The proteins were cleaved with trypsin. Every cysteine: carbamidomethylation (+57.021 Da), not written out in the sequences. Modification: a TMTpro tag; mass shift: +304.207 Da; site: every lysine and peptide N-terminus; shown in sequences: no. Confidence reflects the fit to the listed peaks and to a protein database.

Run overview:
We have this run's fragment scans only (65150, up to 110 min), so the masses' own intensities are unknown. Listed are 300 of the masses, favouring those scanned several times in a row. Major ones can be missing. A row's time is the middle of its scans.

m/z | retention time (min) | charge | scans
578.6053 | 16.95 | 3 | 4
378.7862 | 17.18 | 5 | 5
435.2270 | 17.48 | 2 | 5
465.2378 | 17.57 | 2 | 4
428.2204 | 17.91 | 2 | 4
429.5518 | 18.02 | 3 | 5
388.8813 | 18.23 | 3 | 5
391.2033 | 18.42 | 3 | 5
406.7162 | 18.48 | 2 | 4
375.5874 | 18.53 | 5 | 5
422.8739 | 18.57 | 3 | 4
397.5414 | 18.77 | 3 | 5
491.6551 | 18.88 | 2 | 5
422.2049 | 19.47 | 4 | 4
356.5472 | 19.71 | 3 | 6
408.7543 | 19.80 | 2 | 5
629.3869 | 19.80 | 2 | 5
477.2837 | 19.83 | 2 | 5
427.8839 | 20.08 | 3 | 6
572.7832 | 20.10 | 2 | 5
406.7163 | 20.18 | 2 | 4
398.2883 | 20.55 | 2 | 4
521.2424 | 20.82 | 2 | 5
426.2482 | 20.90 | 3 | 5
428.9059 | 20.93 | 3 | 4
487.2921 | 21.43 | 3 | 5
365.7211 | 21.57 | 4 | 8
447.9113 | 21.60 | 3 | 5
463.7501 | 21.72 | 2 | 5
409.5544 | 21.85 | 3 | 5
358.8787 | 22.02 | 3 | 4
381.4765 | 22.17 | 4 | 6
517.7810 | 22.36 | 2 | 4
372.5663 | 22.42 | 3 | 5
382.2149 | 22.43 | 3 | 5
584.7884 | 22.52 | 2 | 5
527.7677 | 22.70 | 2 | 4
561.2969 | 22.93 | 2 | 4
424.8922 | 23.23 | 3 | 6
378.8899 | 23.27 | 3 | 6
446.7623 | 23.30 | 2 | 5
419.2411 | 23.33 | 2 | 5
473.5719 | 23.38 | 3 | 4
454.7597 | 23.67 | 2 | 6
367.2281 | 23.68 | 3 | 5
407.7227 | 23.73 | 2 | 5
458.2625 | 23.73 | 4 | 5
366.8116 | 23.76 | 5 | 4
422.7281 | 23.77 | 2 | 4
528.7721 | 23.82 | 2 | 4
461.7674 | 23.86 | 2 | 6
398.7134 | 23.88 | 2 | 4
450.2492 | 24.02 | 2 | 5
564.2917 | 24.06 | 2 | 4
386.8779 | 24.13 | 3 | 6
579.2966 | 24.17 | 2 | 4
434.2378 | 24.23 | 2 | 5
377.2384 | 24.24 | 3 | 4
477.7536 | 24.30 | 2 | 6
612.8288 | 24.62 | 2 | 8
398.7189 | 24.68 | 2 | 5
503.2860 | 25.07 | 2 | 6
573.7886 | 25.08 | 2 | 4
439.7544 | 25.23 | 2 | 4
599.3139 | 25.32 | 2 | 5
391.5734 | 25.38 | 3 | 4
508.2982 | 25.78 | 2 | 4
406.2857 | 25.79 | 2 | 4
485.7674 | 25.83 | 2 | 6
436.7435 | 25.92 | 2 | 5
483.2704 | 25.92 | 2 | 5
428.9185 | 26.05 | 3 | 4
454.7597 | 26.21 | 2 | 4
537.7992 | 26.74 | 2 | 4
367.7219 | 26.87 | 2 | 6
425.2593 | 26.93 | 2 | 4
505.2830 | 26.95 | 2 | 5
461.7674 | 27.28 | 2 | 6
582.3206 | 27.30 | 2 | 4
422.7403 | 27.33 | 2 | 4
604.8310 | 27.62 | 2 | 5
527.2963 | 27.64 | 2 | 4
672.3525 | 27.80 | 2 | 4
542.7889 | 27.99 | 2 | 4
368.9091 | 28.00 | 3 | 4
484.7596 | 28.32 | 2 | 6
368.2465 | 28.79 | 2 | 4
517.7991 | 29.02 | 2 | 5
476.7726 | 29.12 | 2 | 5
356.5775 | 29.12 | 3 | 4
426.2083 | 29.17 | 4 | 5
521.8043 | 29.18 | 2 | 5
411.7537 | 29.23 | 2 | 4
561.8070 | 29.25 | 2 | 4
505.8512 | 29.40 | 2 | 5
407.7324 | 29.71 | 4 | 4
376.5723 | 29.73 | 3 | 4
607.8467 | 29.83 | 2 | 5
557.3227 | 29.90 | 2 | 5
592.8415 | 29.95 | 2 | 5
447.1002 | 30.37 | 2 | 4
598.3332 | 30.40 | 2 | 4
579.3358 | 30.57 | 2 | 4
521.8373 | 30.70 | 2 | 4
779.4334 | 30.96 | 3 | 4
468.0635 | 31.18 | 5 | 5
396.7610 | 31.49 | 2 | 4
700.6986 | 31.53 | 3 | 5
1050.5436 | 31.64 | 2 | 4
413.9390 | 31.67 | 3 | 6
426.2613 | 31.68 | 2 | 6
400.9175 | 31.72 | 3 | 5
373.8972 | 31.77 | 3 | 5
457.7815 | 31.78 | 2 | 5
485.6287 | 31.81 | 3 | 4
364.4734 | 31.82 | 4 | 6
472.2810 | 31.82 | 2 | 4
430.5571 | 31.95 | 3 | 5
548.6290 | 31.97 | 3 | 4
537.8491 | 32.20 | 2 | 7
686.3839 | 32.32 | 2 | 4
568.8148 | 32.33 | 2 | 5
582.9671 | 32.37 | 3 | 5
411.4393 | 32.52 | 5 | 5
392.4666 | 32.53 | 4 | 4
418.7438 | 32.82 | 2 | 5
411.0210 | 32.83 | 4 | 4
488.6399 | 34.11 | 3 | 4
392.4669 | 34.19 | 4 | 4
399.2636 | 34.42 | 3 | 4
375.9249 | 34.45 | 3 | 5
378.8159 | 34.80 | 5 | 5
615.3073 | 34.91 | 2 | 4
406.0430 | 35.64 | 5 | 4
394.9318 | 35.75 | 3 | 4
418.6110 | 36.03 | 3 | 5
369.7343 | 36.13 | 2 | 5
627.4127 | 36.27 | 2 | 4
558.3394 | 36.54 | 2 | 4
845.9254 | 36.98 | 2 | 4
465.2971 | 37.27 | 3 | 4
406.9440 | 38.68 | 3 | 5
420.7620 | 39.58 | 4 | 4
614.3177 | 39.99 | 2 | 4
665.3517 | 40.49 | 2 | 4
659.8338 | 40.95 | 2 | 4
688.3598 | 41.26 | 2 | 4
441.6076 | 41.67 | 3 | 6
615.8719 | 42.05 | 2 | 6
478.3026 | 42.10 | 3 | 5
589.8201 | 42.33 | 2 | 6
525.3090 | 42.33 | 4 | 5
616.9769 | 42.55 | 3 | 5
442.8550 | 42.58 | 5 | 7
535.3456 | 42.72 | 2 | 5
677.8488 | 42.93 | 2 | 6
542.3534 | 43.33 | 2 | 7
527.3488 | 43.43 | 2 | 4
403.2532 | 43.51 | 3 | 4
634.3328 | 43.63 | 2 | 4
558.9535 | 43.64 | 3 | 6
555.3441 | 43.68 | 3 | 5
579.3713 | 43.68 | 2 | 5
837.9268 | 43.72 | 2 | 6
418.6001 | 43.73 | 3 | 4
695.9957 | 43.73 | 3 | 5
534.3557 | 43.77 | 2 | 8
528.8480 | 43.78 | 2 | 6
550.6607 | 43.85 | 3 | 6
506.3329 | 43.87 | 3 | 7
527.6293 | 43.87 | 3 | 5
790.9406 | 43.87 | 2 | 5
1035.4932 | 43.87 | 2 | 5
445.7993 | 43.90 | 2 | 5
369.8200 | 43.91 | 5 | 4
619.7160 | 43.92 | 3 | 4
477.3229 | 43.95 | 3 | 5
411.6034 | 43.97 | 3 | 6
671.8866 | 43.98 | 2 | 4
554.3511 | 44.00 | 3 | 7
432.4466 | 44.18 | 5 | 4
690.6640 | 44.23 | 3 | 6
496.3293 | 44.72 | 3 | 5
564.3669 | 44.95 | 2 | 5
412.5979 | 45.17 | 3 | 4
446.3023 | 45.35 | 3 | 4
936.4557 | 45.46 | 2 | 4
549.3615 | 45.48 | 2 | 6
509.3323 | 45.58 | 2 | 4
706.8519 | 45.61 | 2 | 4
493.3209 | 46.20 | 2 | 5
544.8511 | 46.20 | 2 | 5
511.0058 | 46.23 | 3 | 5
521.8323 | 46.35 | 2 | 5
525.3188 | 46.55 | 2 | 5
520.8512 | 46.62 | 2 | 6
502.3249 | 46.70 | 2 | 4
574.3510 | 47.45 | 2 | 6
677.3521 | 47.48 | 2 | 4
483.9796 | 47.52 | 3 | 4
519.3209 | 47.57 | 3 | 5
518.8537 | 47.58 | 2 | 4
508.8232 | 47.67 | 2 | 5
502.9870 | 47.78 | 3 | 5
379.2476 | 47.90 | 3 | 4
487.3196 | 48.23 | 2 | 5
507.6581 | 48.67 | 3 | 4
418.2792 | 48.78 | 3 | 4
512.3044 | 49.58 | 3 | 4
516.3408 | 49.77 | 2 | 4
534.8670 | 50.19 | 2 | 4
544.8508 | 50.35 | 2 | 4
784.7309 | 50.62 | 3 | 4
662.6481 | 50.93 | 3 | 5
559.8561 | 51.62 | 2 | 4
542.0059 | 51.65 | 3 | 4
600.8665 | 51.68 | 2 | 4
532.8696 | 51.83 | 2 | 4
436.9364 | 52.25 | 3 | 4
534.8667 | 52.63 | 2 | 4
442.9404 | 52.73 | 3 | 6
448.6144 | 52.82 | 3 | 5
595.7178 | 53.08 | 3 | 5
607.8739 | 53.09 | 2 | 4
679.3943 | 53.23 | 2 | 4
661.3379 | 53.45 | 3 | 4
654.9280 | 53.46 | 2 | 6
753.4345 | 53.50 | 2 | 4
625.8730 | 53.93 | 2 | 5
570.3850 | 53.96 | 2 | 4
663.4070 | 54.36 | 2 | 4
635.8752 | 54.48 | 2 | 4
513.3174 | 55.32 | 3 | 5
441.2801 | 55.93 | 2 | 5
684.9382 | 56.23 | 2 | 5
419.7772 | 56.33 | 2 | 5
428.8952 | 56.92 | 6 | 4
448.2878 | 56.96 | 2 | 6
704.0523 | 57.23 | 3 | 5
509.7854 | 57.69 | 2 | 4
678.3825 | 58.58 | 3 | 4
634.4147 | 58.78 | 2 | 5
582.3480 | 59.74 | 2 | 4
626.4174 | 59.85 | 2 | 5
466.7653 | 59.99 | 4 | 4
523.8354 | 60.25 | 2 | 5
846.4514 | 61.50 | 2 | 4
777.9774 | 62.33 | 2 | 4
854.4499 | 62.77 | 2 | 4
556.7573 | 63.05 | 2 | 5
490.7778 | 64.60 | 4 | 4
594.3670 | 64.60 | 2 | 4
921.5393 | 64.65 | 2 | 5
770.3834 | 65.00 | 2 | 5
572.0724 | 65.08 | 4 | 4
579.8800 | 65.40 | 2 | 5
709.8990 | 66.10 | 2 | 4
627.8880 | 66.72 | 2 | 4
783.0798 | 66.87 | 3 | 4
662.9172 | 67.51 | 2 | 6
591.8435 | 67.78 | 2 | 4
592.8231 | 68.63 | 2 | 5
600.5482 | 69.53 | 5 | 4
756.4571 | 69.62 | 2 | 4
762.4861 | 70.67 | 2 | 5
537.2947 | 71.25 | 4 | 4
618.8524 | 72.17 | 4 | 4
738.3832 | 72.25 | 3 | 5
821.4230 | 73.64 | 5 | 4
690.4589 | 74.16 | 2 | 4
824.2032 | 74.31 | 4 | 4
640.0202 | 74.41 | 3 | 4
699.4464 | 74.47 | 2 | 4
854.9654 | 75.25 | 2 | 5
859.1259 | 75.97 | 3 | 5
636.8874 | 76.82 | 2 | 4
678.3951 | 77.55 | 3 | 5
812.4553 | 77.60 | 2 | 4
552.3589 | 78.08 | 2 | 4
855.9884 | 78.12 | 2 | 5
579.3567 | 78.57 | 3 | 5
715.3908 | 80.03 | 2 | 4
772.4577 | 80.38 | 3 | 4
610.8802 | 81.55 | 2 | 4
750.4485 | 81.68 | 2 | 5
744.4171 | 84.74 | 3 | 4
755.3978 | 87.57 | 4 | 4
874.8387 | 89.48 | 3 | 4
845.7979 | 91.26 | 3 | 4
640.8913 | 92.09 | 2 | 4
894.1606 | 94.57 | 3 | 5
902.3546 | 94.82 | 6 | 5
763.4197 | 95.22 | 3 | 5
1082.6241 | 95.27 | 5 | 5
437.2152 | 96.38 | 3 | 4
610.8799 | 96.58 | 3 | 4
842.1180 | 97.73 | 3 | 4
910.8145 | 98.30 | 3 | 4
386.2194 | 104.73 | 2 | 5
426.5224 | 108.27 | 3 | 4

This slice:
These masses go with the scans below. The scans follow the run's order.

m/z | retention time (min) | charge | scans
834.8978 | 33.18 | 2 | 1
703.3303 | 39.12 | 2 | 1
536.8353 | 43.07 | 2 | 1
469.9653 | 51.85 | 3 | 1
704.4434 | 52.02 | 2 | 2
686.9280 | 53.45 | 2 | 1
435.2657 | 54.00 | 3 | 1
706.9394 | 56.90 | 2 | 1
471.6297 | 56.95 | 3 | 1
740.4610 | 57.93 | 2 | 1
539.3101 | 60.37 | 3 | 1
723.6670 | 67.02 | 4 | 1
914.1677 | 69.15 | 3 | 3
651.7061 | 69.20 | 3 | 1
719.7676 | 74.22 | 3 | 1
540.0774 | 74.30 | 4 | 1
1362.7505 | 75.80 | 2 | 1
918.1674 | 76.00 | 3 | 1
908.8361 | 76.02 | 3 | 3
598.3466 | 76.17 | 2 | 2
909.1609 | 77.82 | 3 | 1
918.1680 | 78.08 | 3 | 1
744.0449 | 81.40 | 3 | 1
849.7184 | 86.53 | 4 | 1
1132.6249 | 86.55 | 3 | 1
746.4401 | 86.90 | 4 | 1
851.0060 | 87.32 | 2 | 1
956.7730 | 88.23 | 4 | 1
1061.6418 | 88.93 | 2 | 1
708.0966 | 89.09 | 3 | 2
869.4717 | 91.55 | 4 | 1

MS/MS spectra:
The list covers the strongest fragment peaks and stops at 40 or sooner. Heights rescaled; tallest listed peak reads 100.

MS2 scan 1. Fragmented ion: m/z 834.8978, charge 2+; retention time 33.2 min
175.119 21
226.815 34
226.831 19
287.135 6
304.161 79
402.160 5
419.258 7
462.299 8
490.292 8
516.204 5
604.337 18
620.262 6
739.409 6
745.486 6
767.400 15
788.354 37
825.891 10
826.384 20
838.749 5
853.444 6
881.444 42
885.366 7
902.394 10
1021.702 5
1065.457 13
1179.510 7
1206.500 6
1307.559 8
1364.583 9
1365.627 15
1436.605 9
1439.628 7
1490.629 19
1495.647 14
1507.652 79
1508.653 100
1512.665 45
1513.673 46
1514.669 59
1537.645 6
Interpretation: GGANYNPASNDER
Estimated confidence: 0.99
Fragment assignments:
304.16	y2
881.44	b6
788.35	y7
175.12	y1
826.38	p-NH3^2
604.34	b4
1365.63	b11
767.40	b5
1065.46	y9
825.89	p-H2O^2
902.39	y8
1307.56	y12
490.29	b3
462.30	a3
1179.51	y10
419.26	b2
885.37	y8-NH3
853.44	a6
739.41	a5
620.26	y5
287.14	y2-NH3
516.20	y4-NH3
402.16	y3-NH3

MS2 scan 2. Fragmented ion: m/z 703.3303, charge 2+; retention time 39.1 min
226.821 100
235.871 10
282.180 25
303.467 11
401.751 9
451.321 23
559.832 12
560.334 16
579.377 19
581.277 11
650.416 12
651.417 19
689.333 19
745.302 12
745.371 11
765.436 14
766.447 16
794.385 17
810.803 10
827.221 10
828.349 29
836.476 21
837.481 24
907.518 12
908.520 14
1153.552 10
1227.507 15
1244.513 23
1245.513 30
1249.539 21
Interpretation: not identified

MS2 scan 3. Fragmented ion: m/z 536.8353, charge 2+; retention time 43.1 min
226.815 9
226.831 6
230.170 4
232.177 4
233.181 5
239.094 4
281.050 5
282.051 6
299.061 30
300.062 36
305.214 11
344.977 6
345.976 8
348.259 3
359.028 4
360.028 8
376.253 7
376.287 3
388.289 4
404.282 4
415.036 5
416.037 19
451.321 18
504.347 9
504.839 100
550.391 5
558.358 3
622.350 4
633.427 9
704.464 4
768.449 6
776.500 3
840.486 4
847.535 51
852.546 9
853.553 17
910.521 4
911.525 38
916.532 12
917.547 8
Interpretation: unassigned

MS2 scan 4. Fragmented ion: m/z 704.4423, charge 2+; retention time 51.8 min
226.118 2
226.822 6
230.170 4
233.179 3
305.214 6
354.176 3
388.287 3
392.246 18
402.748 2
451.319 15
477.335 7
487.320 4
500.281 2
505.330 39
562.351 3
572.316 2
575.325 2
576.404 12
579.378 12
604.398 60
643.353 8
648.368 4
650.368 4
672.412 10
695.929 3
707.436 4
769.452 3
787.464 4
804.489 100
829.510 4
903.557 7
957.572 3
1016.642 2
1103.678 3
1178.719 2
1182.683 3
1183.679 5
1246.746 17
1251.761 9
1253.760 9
Interpretation: SLVPQQK
Estimated confidence: 0.99
Fragment assignments:
804.49	y4
604.40	b3
505.33	b2
392.25	b1
451.32	y1
576.40	a3
579.38	y2
903.56	y5
477.34	a2
305.21	tag ion
487.32	b2-H2O
707.44	y3
787.46	y4-NH3
829.51	b5
354.18	internal PQQ
562.35	y2-NH3
957.57	b6
695.93	p-NH3^2
1016.64	y6
226.12	internal PQ
402.75	y4^2

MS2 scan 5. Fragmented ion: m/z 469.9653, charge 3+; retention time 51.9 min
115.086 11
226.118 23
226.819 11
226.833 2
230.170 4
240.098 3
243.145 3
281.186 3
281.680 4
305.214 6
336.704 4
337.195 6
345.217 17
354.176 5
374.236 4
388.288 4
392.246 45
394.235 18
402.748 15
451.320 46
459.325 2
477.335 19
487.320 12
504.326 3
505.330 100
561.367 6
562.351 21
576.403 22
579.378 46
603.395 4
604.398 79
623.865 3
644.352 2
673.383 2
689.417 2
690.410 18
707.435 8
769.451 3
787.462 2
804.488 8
The same neutral mass as scan 4, at another charge and at about the same time. The peaks in common include that scan's b1, b2, b3, y1, y2, y3, y4 and y4^2.
Interpretation: SLVPQQK
Estimated confidence: 0.99
Fragment assignments:
505.33	b2
604.40	b3
579.38	y2
451.32	y1
392.25	b1
226.12	internal PQ
576.40	a3
562.35	y2-NH3
477.34	a2
690.41	y3-NH3
394.24	y4-NH3^2
402.75	y4^2
487.32	b2-H2O
804.49	y4
707.44	y3
305.21	tag ion
561.37	y2-H2O
354.18	internal PQQ
281.68	y2-NH3^2
787.46	y4-NH3

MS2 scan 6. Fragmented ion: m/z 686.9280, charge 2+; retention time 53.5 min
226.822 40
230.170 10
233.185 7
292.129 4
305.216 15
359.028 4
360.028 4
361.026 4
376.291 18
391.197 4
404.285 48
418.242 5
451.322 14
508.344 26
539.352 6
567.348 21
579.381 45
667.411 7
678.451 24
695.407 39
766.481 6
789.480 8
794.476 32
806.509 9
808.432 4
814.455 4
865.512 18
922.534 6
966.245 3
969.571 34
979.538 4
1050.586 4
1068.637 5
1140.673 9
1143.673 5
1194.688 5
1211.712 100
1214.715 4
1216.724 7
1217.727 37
Interpretation: VYQVAGK
Estimated confidence: 0.99
Fragment assignments:
404.29	b1
579.38	y3
695.41	b3
969.57	y6
794.48	b4
508.34	y2
678.45	y4
567.35	b2
865.51	b5
376.29	a1
305.22	tag ion
451.32	y1
806.51	y5
789.48	y5-NH3
667.41	a3
766.48	a4
922.53	b6
539.35	a2
292.13	internal YQ
391.20	internal YQV

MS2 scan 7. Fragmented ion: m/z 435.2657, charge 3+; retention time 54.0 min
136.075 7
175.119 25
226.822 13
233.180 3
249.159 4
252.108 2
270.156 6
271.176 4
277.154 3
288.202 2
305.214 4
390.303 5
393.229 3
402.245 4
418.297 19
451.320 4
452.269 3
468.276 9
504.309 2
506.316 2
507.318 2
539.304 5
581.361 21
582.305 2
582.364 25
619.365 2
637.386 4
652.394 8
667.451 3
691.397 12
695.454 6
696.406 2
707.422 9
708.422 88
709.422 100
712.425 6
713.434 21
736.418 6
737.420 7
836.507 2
Interpretation: YIALHNIR
Estimated confidence: 0.99
Fragment assignments:
175.12	y1
581.36	b2
468.28	b1
652.39	b3
136.08	imm Y
270.16	y4^2
539.30	y4
402.25	y3
305.21	tag ion
271.18	y2-NH3
288.20	y2
836.51	y7

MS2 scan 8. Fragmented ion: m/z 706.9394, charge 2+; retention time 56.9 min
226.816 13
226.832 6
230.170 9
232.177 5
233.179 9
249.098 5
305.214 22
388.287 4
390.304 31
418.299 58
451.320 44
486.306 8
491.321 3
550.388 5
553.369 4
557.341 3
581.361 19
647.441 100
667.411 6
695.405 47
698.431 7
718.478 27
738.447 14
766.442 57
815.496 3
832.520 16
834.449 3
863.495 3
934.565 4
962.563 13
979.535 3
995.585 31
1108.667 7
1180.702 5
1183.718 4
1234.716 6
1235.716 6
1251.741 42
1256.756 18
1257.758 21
Interpretation: IYNAPVK
Estimated confidence: 0.99
Fragment assignments:
647.44	y3
418.30	b1
766.44	b4
695.41	b3
451.32	y1
995.59	y6
390.30	a1
718.48	y4
305.21	tag ion
581.36	b2
832.52	y5
738.45	a4
962.56	b6
698.43	p-NH3^2
667.41	a3
550.39	y2
934.57	a6
553.37	a2
815.50	y5-NH3
863.50	b5

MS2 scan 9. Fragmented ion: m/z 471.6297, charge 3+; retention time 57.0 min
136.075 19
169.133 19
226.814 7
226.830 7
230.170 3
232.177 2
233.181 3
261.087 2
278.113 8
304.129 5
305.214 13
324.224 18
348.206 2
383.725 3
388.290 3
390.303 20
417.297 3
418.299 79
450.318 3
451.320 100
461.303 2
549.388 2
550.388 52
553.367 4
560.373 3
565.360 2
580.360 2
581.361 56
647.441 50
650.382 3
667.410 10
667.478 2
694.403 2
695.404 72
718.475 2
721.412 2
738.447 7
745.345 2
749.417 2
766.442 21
Same neutral mass as scan 8, at another charge and at about the same time. The peaks in common include scan 8's b1, b2, b3, b4, y1, y2, y3 and y4.
Interpretation: IYNAPVK
Estimated confidence: 0.99
Fragment assignments:
451.32	y1
418.30	b1
695.40	b3
581.36	b2
550.39	y2
647.44	y3
766.44	b4
390.30	a1
136.08	imm Y
324.22	y3^2
305.21	tag ion
667.41	a3
278.11	internal YN
738.45	a4
553.37	a2
749.42	b4-NH3
718.48	y4

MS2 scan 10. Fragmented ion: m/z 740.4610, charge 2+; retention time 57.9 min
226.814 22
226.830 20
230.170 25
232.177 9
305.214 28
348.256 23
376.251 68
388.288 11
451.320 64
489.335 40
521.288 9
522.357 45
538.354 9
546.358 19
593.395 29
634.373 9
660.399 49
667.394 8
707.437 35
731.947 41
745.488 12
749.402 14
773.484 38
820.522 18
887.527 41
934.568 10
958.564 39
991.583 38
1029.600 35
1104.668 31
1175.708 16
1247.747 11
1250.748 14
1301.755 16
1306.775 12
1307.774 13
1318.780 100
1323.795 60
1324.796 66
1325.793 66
Interpretation: ALGNLNAAK
Estimated confidence: 0.99
Fragment assignments:
376.25	b1
451.32	y1
660.40	b4
522.36	y2
731.95	p-NH3^2
887.53	b6
489.34	b2
958.56	b7
773.48	b5
991.58	y7
1029.60	b8
707.44	y4
1104.67	y8
593.40	y3
305.21	tag ion
348.26	a1
546.36	b3
820.52	y5
745.49	a5
934.57	y6

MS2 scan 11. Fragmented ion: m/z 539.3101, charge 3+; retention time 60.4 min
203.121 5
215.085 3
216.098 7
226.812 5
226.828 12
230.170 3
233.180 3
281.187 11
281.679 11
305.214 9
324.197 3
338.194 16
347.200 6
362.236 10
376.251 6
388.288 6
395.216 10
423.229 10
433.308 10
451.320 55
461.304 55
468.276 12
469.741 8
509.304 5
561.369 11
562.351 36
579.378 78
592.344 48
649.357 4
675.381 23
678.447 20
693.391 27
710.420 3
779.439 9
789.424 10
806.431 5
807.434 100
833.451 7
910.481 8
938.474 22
Interpretation: GVMTNMVQK
Estimated confidence: 0.99
Fragment assignments:
807.43	b5
579.38	y2
461.30	b2
451.32	y1
592.34	b3
562.35	y2-NH3
693.39	b4
675.38	b4-H2O
938.47	b6
678.45	y3
281.68	y2-NH3^2
561.37	y2-H2O
362.24	b1
789.42	b5-H2O
433.31	a2
305.21	tag ion
779.44	a5
910.48	a6
216.10	internal TN

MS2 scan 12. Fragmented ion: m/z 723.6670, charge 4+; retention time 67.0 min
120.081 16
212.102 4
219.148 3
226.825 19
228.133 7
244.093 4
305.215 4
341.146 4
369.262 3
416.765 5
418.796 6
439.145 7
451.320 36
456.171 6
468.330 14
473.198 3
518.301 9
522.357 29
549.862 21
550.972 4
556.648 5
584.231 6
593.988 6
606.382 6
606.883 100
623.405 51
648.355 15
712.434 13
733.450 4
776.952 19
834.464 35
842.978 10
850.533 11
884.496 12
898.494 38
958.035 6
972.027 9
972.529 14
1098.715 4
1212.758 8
Interpretation: KVVYNPNEDQFVQVTAK
Estimated confidence: 0.99
Fragment assignments:
606.88	b5^2
623.41	y3
898.49	b10^2
451.32	y1
834.46	b9^2
522.36	y2
549.86	b4^2
776.95	b8^2
120.08	imm F
972.53	b11^2 M+1
468.33	b3^2
712.43	b7^2
850.53	y5
972.03	b11^2
1212.76	b5
228.13	internal VQ
456.17	internal PNED
606.38	y3-NH3
418.80	b2^2
584.23	internal PNEDQ
416.77	y5-H2O^2
305.22	tag ion
244.09	internal NE
1098.72	b4
341.15	internal PNE
212.10	internal NP
369.26	b1^2

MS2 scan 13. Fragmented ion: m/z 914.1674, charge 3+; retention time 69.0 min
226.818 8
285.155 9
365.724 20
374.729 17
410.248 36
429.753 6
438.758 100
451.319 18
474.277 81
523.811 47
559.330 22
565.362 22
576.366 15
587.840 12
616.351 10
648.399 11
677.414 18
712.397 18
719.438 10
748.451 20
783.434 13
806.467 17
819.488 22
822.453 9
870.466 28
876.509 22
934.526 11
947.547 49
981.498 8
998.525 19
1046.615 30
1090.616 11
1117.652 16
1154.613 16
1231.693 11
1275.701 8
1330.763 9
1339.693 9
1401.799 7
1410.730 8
Interpretation: SLATAAGAVAGGVAGQGVQSAM[Oxidation]NK
Estimated confidence: 0.99
Fragment assignments:
947.55	b8
1046.62	b9
870.47	y5
565.36	y2
819.49	b6
876.51	b7
748.45	b5
998.53	y6
451.32	y1
712.40	y3
677.41	b4
806.47	y5-CH4SO
1117.65	b10
1154.61	y8
576.37	b3
783.43	y4
1231.69	b12
1090.62	y8-CH4SO
648.40	y3-CH4SO
934.53	y6-CH4SO
719.44	y4-CH4SO
285.16	internal QGV
1330.76	b13
1339.69	y10
981.50	y6-NH3
1410.73	y11
1275.70	y10-CH4SO
1401.80	b14

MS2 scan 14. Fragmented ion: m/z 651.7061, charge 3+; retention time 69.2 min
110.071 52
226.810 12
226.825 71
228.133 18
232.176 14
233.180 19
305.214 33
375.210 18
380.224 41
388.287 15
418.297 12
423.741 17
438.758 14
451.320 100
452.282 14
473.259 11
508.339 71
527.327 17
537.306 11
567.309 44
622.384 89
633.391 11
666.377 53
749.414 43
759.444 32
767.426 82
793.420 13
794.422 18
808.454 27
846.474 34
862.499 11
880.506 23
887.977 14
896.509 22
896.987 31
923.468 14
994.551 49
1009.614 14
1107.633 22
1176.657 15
Interpretation: FDVTINLSHNGK
Estimated confidence: 0.65
Not ruled out: FDVTLNLSHNGK [0.35]
The sequence fits with Ile and with Leu.
Fragment assignments for the leading candidate:
451.32	y1
622.38	y3
767.43	b4
508.34	y2
666.38	b3
110.07	imm H
994.55	b6
567.31	b2
749.41	b4-H2O
380.22	y4^2
846.47	y5
305.21	tag ion
759.44	y4
880.51	b5
1107.63	b7
228.13	internal IN
423.74	y5^2
1176.66	b8-H2O
452.28	b1
537.31	y7^2
862.50	b5-H2O

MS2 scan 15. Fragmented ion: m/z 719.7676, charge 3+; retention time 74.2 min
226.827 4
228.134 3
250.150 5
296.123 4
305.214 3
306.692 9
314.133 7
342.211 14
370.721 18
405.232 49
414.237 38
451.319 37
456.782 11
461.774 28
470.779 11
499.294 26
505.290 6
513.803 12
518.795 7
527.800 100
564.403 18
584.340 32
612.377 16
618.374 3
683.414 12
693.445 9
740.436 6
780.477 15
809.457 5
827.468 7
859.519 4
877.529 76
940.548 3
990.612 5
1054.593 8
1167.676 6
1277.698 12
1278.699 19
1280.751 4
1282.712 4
Interpretation: GHIAGSINLLPSEIK
Estimated confidence: 0.99
Fragment assignments:
527.80	b8^2
877.53	y5
405.23	b6-H2O^2
414.24	b6^2
451.32	y1
584.34	b9^2
461.77	b7-H2O^2
499.29	b2
370.72	b5^2
564.40	y2
612.38	b3
780.48	y4
342.21	b4^2
683.41	b4
470.78	b7^2
693.45	y3
306.69	b3^2
1054.59	b8
314.13	internal PSE
518.80	b8-H2O^2
827.47	b6
1167.68	b9
740.44	b5
250.15	b2^2
990.61	y6
809.46	b6-H2O
296.12	internal PSE-H2O
859.52	y5-H2O
1280.75	b10
305.21	tag ion
228.13	internal IN
940.55	b7

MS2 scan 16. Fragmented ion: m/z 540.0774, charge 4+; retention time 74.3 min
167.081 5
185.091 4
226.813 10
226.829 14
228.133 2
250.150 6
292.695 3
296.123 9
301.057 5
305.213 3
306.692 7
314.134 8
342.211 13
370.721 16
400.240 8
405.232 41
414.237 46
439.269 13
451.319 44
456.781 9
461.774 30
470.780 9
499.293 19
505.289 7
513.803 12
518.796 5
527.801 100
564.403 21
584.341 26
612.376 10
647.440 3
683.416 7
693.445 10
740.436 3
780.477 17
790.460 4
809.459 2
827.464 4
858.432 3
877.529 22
The same neutral mass as scan 15, at another charge and at about the same time. Shared peaks include that scan's b7^2, b8^2, b9^2, y1, y2, y3, y4 and y5.
Interpretation: GHIAGSINLLPSEIK
Estimated confidence: 0.99
Fragment assignments:
527.80	b8^2
414.24	b6^2
451.32	y1
405.23	b6-H2O^2
461.77	b7-H2O^2
584.34	b9^2
877.53	y5
564.40	y2
499.29	b2
780.48	y4
370.72	b5^2
439.27	y5^2
342.21	b4^2
612.38	b3
693.45	y3
470.78	b7^2
296.12	internal PSE-H2O
314.13	internal PSE
683.42	b4
306.69	b3^2
250.15	b2^2
518.80	b8-H2O^2
167.08	internal PS-H2O
185.09	internal PS
827.46	b6
305.21	tag ion
740.44	b5
809.46	b6-H2O
228.13	internal IN

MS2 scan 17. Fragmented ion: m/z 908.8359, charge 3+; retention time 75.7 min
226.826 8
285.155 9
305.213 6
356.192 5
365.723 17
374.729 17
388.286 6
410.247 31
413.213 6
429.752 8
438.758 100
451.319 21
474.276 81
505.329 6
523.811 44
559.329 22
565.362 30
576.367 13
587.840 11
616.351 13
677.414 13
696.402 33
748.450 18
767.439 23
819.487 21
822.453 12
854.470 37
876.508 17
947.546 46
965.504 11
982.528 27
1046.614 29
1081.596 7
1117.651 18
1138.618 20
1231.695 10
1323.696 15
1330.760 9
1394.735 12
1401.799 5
Against scan 13, the neutral mass is about 15.99 Da lighter. Recurring here: scan 13's b8, b9, b10, b12, b13, b14, y1 and y2. Moved by the same mass: scan 13's y3 to 696.40, y4 to 767.44, y5 to 854.47, y6 to 982.53, y8 to 1138.62.
Interpretation: SLATAAGAVAGGVAGQGVQSAMNK
Estimated confidence: 0.99
Fragment assignments:
947.55	b8
854.47	y5
696.40	y3
565.36	y2
1046.61	b9
982.53	y6
767.44	y4
819.49	b6
451.32	y1
1138.62	y8
1117.65	b10
748.45	b5
876.51	b7
1323.70	y10
576.37	b3
677.41	b4
1394.74	y11
965.50	y6-NH3
1231.70	b12
1330.76	b13
285.16	internal QGV
1081.60	y7
505.33	b2
413.21	internal QGVQ
305.21	tag ion
1401.80	b14
356.19	internal VAGQ

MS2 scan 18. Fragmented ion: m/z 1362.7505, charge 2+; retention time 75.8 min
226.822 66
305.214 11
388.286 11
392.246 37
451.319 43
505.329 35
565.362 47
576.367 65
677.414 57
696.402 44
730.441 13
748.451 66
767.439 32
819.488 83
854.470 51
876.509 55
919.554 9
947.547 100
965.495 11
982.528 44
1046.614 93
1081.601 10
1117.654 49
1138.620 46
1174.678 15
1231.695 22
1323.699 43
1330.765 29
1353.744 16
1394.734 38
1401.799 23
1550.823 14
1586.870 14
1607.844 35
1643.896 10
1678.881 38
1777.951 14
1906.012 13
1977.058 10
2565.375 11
Same neutral mass as scan 17, at another charge and at about the same time. Recurring here: that scan's y3, y4, y5, y6, y7, y8, y10 and y11.
Interpretation: SLATAAGAVAGGVAGQGVQSAMNK
Estimated confidence: 0.99
Fragment assignments:
947.55	b8
1046.61	b9
819.49	b6
748.45	b5
576.37	b3
677.41	b4
876.51	b7
854.47	y5
1117.65	b10
565.36	y2
1138.62	y8
982.53	y6
696.40	y3
1323.70	y10
451.32	y1
1678.88	y15
1394.73	y11
392.25	b1
505.33	b2
1607.84	y14
767.44	y4
1330.77	b13
1401.80	b14
1231.70	b12
1353.74	p-H2O^2
1174.68	b11
1550.82	y13
1777.95	y16
1586.87	b16
1906.01	y18
730.44	b5-H2O
965.50	y6-NH3
305.21	tag ion
1081.60	y7
1643.90	b17
1977.06	y19
919.55	a8

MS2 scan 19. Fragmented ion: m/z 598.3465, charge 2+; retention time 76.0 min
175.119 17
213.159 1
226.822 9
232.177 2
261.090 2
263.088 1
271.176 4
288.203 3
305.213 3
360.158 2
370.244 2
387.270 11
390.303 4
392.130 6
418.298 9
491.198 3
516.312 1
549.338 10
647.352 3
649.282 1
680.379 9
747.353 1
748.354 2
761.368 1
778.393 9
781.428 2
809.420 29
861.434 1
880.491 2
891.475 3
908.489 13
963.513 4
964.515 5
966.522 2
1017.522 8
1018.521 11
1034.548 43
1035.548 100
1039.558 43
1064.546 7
Interpretation: IMMEVIR
Estimated confidence: 0.99
Fragment assignments:
809.42	b4
175.12	y1
908.49	b5
387.27	y3
549.34	b2
778.39	y6
418.30	b1
680.38	b3
392.13	internal MME
271.18	y2-NH3
390.30	a1
491.20	internal MMEV
288.20	y2
305.21	tag ion
647.35	y5
370.24	y3-NH3
880.49	a5
360.16	internal MEV
781.43	a4
516.31	y4
761.37	y6-NH3

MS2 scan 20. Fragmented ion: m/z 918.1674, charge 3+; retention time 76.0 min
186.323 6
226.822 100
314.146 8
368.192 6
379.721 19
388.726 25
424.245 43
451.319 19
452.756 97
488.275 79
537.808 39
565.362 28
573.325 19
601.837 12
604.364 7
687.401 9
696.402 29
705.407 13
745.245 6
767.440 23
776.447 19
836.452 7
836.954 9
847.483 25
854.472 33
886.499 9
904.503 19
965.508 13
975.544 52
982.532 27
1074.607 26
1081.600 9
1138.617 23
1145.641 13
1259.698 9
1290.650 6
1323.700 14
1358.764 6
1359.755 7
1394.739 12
Compared with scan 18, the neutral mass is about 27.99 Da heavier. Recurring here: scan 18's y3, y4, y5, y6, y7, y8, y10 and y11. Moved by the same mass: scan 18's b3 to 604.36, b4 to 705.41, b5 to 776.45, b6 to 847.48, b7 to 904.50.
Interpretation: S[Formyl]LATAAGAVAGGVAGQGVQSAMNK
Estimated confidence: 0.85
Not ruled out: other [0.15]
Fragment assignments:
975.54	b8
854.47	y5
696.40	y3
565.36	y2
982.53	y6
1074.61	b9
847.48	b6
767.44	y4
1138.62	y8
451.32	y1
904.50	b7
776.45	b5
1323.70	y10
1145.64	b10
705.41	b4
965.51	y6-NH3
1394.74	y11
1259.70	b12
687.40	b4-H2O
886.50	b7-H2O
1081.60	y7
314.15	internal AGQG
604.36	b3
836.45	y5-H2O
1358.76	b13

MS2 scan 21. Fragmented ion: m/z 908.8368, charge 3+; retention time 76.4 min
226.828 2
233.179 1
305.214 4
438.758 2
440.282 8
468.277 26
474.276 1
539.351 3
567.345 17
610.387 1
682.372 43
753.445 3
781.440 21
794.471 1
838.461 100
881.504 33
Interpretation: SLATAAGAVAGGVAGQGVQSAMNK
Estimated confidence: 0.60
Not ruled out: other [0.40]
Fragment assignments:
305.21	tag ion

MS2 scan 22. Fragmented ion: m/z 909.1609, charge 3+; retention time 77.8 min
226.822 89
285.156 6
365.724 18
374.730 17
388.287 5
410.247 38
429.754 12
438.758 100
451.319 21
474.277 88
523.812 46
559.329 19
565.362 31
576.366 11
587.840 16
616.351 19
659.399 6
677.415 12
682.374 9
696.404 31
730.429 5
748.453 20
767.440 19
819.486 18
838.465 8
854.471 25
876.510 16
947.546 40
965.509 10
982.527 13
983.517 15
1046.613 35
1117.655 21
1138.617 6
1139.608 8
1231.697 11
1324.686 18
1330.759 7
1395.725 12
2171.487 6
Relative to scan 18, the neutral mass is about 0.97 Da heavier. The peaks in common include that scan's b13, y1, y2, y3, y4, y5, y6 and y8. Shifted by that mass: scan 18's y10 to 1324.69, y11 to 1395.73.
Interpretation: SLATAAGAVAGGVAGQ[Deamidated]GVQSAMNK
Estimated confidence: 0.50
Not ruled out: SLATAAGAVAGGVAGQGVQ[Deamidated]SAMNK [0.45]
Too few site-determining ions to place the modification firmly.
Fragment assignments for the leading candidate:
947.55	b8
1046.61	b9
565.36	y2
696.40	y3
854.47	y5
1117.66	b10
451.32	y1
748.45	b5
767.44	y4
819.49	b6
1324.69	y10
876.51	b7
982.53	y6
1395.73	y11
677.42	b4
1231.70	b12
576.37	b3
965.51	y6-NH3
1330.76	b13
659.40	b4-H2O
1138.62	y8
285.16	internal GVQ

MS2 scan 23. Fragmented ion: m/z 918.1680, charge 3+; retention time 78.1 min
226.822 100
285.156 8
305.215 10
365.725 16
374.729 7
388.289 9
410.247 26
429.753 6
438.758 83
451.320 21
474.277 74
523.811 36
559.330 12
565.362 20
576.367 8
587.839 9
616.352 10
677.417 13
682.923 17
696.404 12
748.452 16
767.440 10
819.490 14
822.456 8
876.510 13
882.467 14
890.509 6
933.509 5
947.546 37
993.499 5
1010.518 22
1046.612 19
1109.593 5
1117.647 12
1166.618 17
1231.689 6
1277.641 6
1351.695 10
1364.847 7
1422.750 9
The same precursor as scan 20, but 2 min later. A modification may sit on another residue here, which would move the fragments between the two sites. Shared peaks include scan 20's y1, y2, y3 and y4.
Interpretation: SLATAAGAVAGGVAGQGVQS[Formyl]AMNK
Estimated confidence: 0.90
Fragment assignments:
947.55	b8
1010.52	y6
451.32	y1
565.36	y2
1046.61	b9
1166.62	y8
748.45	b5
819.49	b6
882.47	y5
677.42	b4
876.51	b7
1117.65	b10
696.40	y3
1351.70	y10
767.44	y4
305.22	tag ion
576.37	b3
285.16	internal QGV
1231.69	b12
1277.64	y9-NH3
993.50	y6-NH3
1109.59	y7

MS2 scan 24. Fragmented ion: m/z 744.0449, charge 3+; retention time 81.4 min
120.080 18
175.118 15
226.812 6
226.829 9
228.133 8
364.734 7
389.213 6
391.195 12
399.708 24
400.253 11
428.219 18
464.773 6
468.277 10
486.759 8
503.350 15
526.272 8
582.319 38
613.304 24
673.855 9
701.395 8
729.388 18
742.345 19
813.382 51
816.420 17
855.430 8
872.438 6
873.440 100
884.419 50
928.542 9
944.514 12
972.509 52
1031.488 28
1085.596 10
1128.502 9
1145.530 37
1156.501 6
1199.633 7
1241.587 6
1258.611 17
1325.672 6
Interpretation: YNFSGVLNFAAESHVDR
Estimated confidence: 0.99
Fragment assignments:
873.44	b5
972.51	b6
813.38	y7
884.42	y8
582.32	b2
1145.53	y10
1031.49	y9
613.30	y5
742.35	y6
120.08	imm F
729.39	b3
816.42	b4
1258.61	y11
175.12	y1
391.20	internal FSGV
944.51	a6
1085.60	b7
468.28	b1
1128.50	y10-NH3
855.43	b5-H2O
526.27	y4
701.40	a3
228.13	internal LN
1199.63	b8
389.21	y3
1241.59	y11-NH3

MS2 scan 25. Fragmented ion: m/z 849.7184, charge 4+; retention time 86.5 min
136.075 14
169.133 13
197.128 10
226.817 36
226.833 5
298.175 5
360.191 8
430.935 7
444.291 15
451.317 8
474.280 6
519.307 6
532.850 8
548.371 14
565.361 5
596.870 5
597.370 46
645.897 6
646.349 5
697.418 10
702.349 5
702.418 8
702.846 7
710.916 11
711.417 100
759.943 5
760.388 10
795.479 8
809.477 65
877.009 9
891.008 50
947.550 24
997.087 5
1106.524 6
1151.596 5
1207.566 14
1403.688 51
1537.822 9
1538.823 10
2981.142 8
Interpretation: VDLKEPMPVYLVPVTSQMNSDGVIR
Estimated confidence: 0.99
Fragment assignments:
711.42	b7^2
809.48	b9^2
1403.69	y13
891.01	b10^2
597.37	b5^2
947.55	b11^2
444.29	y4
1207.57	y11
136.08	imm Y
169.13	internal PV-CO
197.13	internal PV
760.39	y7
532.85	b4^2
702.42	b7-H2O^2
360.19	internal PVY
702.85	y13^2 M+1
519.31	b2
645.90	b6^2
1106.52	y10
702.35	y13^2
759.94	b8^2
298.18	internal PVT
997.09	b12^2
646.35	y6

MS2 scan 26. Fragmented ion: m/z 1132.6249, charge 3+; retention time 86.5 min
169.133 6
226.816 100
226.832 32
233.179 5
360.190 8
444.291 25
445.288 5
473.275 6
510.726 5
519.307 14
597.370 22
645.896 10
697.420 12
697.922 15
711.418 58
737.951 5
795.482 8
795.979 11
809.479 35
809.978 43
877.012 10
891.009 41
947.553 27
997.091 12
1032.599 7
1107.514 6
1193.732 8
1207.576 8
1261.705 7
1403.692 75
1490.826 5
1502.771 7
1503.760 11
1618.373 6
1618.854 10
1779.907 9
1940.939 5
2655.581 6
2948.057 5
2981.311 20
Same neutral mass as scan 25, in a different charge state and at about the same time. The peaks in common include scan 25's b7^2, b9^2, b10^2, b11^2, b12^2, y4, y11 and y13.
Interpretation: VDLKEPMPVYLVPVTSQMNSDGVIR
Estimated confidence: 0.90
Fragment assignments:
1403.69	y13
711.42	b7^2
809.98	b9^2 M+1
891.01	b10^2
809.48	b9^2
947.55	b11^2
444.29	y4
597.37	b5^2
519.31	b2
997.09	b12^2
645.90	b6^2
1207.58	y11
1193.73	b5
360.19	internal PVY
1502.77	y14
473.28	internal PVYL

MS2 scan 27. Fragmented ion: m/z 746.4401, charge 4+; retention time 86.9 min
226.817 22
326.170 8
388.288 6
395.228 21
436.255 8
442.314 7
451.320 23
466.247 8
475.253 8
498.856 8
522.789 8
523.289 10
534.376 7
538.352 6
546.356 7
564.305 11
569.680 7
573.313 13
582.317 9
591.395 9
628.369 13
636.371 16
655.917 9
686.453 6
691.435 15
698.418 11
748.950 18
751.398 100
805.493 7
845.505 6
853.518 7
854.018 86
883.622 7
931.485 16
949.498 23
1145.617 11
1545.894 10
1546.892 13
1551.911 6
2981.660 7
Interpretation: MSIDPTLTLPLDAENALKK
Estimated confidence: 0.99
Fragment assignments:
751.40	b4
854.02	y10^2
451.32	y1
949.50	b6
748.95	y8^2
636.37	b3
931.49	b6-H2O
691.44	y7^2
1145.62	b8-H2O
523.29	b2
591.40	y5^2
655.92	y6^2
326.17	internal IDP
498.86	y3^2
436.26	b1
883.62	y2
569.68	y10^3
805.49	y9^2
534.38	y4^2
442.31	y2^2
845.51	y10-NH3^2

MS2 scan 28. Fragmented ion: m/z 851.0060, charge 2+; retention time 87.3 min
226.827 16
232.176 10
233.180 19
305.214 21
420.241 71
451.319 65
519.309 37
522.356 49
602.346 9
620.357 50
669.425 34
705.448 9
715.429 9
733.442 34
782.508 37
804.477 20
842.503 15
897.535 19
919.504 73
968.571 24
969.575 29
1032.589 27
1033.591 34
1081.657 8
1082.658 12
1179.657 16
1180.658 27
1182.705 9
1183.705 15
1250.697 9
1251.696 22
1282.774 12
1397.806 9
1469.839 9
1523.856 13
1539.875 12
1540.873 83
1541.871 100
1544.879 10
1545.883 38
Interpretation: DVTIADLFAK
Estimated confidence: 0.99
Fragment assignments:
919.50	b6
420.24	b1
451.32	y1
620.36	b3
522.36	y2
519.31	b2
782.51	y4
1033.59	b7 M+1
669.43	y3
733.44	b4
969.58	y6 M+1
1032.59	b7
968.57	y6
305.21	tag ion
804.48	b5
897.54	y5
1179.66	b8
602.35	b3-H2O
1250.70	b9
705.45	a4
1182.71	y8
715.43	b4-H2O
1081.66	y7

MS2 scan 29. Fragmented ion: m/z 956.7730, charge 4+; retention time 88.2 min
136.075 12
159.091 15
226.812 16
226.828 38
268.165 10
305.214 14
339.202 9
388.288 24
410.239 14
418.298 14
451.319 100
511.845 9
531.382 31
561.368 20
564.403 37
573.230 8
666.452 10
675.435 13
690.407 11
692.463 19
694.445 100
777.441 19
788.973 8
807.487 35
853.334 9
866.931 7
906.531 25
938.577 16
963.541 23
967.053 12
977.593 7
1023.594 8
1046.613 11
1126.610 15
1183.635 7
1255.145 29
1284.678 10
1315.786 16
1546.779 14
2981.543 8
Interpretation: LLYPDGYGTFDWSEGAKPVAAAVDQIK
Estimated confidence: 0.99
Fragment assignments:
694.45	b3
451.32	y1
564.40	y2
807.49	y4
531.38	b2
1255.15	b17^2
906.53	b5
963.54	b6
561.37	internal GAK
692.46	y3
1315.79	y10
938.58	y13^2
159.09	imm W
1126.61	b7
1546.78	b11
305.21	tag ion
410.24	internal PVAAA
418.30	b1
675.44	y3-NH3
136.08	imm Y
690.41	internal EGAK
1046.61	y15^2
1284.68	b9
666.45	a3
268.17	internal PVA
339.20	internal PVAA
1183.64	b8
977.59	y6

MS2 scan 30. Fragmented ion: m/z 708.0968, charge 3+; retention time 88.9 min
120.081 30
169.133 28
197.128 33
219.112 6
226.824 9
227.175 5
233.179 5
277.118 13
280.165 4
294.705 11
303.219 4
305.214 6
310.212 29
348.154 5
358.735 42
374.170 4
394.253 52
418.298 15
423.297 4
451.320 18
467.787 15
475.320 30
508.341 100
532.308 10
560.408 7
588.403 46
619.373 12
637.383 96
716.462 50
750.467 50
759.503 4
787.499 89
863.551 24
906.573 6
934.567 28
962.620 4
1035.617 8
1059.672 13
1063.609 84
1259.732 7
Interpretation: LGIQAFEPVLIEGK
Estimated confidence: 0.99
Fragment assignments:
508.34	y2
637.38	y3
787.50	b5
1063.61	b7
750.47	y4
716.46	b4
588.40	b3
197.13	internal PV
120.08	imm F
475.32	b2
310.21	internal PVL
934.57	b6
169.13	internal PV-CO
863.55	y5
451.32	y1
418.30	b1
1059.67	y7
277.12	internal FE
619.37	y3-H2O
1035.62	a7
1259.73	b9
560.41	a3
305.21	tag ion
906.57	a6
219.11	internal AF
227.18	internal LI
348.15	internal AFE
374.17	internal FEP
759.50	a5
423.30	internal PVLI
962.62	y6

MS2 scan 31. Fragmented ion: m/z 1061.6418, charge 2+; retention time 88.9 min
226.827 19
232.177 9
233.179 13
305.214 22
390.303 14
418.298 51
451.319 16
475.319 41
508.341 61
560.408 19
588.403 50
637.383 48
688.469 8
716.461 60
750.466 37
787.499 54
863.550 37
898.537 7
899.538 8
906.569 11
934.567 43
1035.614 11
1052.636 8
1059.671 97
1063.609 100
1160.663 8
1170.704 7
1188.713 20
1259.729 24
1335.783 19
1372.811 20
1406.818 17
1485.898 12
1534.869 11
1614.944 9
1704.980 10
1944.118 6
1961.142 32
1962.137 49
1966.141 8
The same neutral mass as scan 30, at another charge and at about the same time. Shared peaks include that scan's b7, b9, y1, y2, y3, y4, y5 and y7.
Interpretation: LGIQAFEPVLIEGK
Estimated confidence: 0.99
Fragment assignments:
1063.61	b7
1059.67	y7
508.34	y2
716.46	b4
787.50	b5
418.30	b1
588.40	b3
637.38	y3
934.57	b6
475.32	b2
750.47	y4
863.55	y5
1259.73	b9
305.21	tag ion
1188.71	y8
1372.81	b10
1335.78	y9
560.41	a3
1406.82	y10
451.32	y1
390.30	a1
1485.90	b11
1035.61	a7
906.57	a6
1534.87	y11
1704.98	y13
1614.94	b12
688.47	a4
1160.66	b8
1052.64	p-H2O^2
1170.70	y8-H2O

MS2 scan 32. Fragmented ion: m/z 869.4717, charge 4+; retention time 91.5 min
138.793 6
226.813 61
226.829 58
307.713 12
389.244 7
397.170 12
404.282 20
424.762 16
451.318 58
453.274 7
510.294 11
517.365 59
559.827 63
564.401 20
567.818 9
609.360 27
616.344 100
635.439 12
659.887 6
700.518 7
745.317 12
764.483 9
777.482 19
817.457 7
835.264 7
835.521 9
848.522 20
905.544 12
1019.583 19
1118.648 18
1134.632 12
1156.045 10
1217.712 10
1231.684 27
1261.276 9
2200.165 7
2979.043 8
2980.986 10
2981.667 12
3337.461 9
Interpretation: VIPYAGNVVTSDIAYAFGTPPSDAEAIK
Estimated confidence: 0.99
Fragment assignments:
616.34	y9^2
517.37	b2
451.32	y1
1231.68	y9
404.28	b1
848.52	b5
564.40	y2
1019.58	b7
777.48	b4
1118.65	b8
397.17	internal PPSD
1134.63	y8
905.54	b6
635.44	y3
1217.71	b9
764.48	y4
567.82	y8^2
835.52	y5

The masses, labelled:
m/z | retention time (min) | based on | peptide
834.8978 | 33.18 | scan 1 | GGANYNPASNDER
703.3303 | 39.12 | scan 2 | unknown
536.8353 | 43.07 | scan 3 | unknown
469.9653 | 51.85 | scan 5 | SLVPQQK
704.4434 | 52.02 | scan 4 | SLVPQQK
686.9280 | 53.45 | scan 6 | VYQVAGK
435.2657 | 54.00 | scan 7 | YIALHNIR
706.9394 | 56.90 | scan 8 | IYNAPVK
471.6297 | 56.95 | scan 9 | IYNAPVK
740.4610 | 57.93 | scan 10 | ALGNLNAAK
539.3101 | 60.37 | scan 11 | GVMTNMVQK
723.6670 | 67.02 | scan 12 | KVVYNPNEDQFVQVTAK
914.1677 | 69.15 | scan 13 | SLATAAGAVAGGVAGQGVQSAM[Oxidation]NK
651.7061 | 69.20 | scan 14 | FDVTINLSHNGK (I or L uncertain)
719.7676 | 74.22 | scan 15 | GHIAGSINLLPSEIK
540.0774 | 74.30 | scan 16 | GHIAGSINLLPSEIK
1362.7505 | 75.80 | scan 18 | SLATAAGAVAGGVAGQGVQSAMNK
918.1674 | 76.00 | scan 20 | S[Formyl]LATAAGAVAGGVAGQGVQSAMNK
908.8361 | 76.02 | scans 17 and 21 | SLATAAGAVAGGVAGQGVQSAMNK
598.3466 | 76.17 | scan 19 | IMMEVIR
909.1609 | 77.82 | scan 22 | SLATAAGAVAGGVAGQ[Deamidated]GVQSAMNK (site uncertain)
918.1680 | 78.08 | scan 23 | SLATAAGAVAGGVAGQGVQS[Formyl]AMNK
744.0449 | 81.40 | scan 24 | YNFSGVLNFAAESHVDR
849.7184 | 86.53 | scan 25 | VDLKEPMPVYLVPVTSQMNSDGVIR
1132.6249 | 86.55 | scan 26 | VDLKEPMPVYLVPVTSQMNSDGVIR
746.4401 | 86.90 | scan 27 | MSIDPTLTLPLDAENALKK
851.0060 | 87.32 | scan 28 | DVTIADLFAK
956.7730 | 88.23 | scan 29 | LLYPDGYGTFDWSEGAKPVAAAVDQIK
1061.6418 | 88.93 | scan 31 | LGIQAFEPVLIEGK
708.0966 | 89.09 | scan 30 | LGIQAFEPVLIEGK
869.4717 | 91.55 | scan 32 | VIPYAGNVVTSDIAYAFGTPPSDAEAIK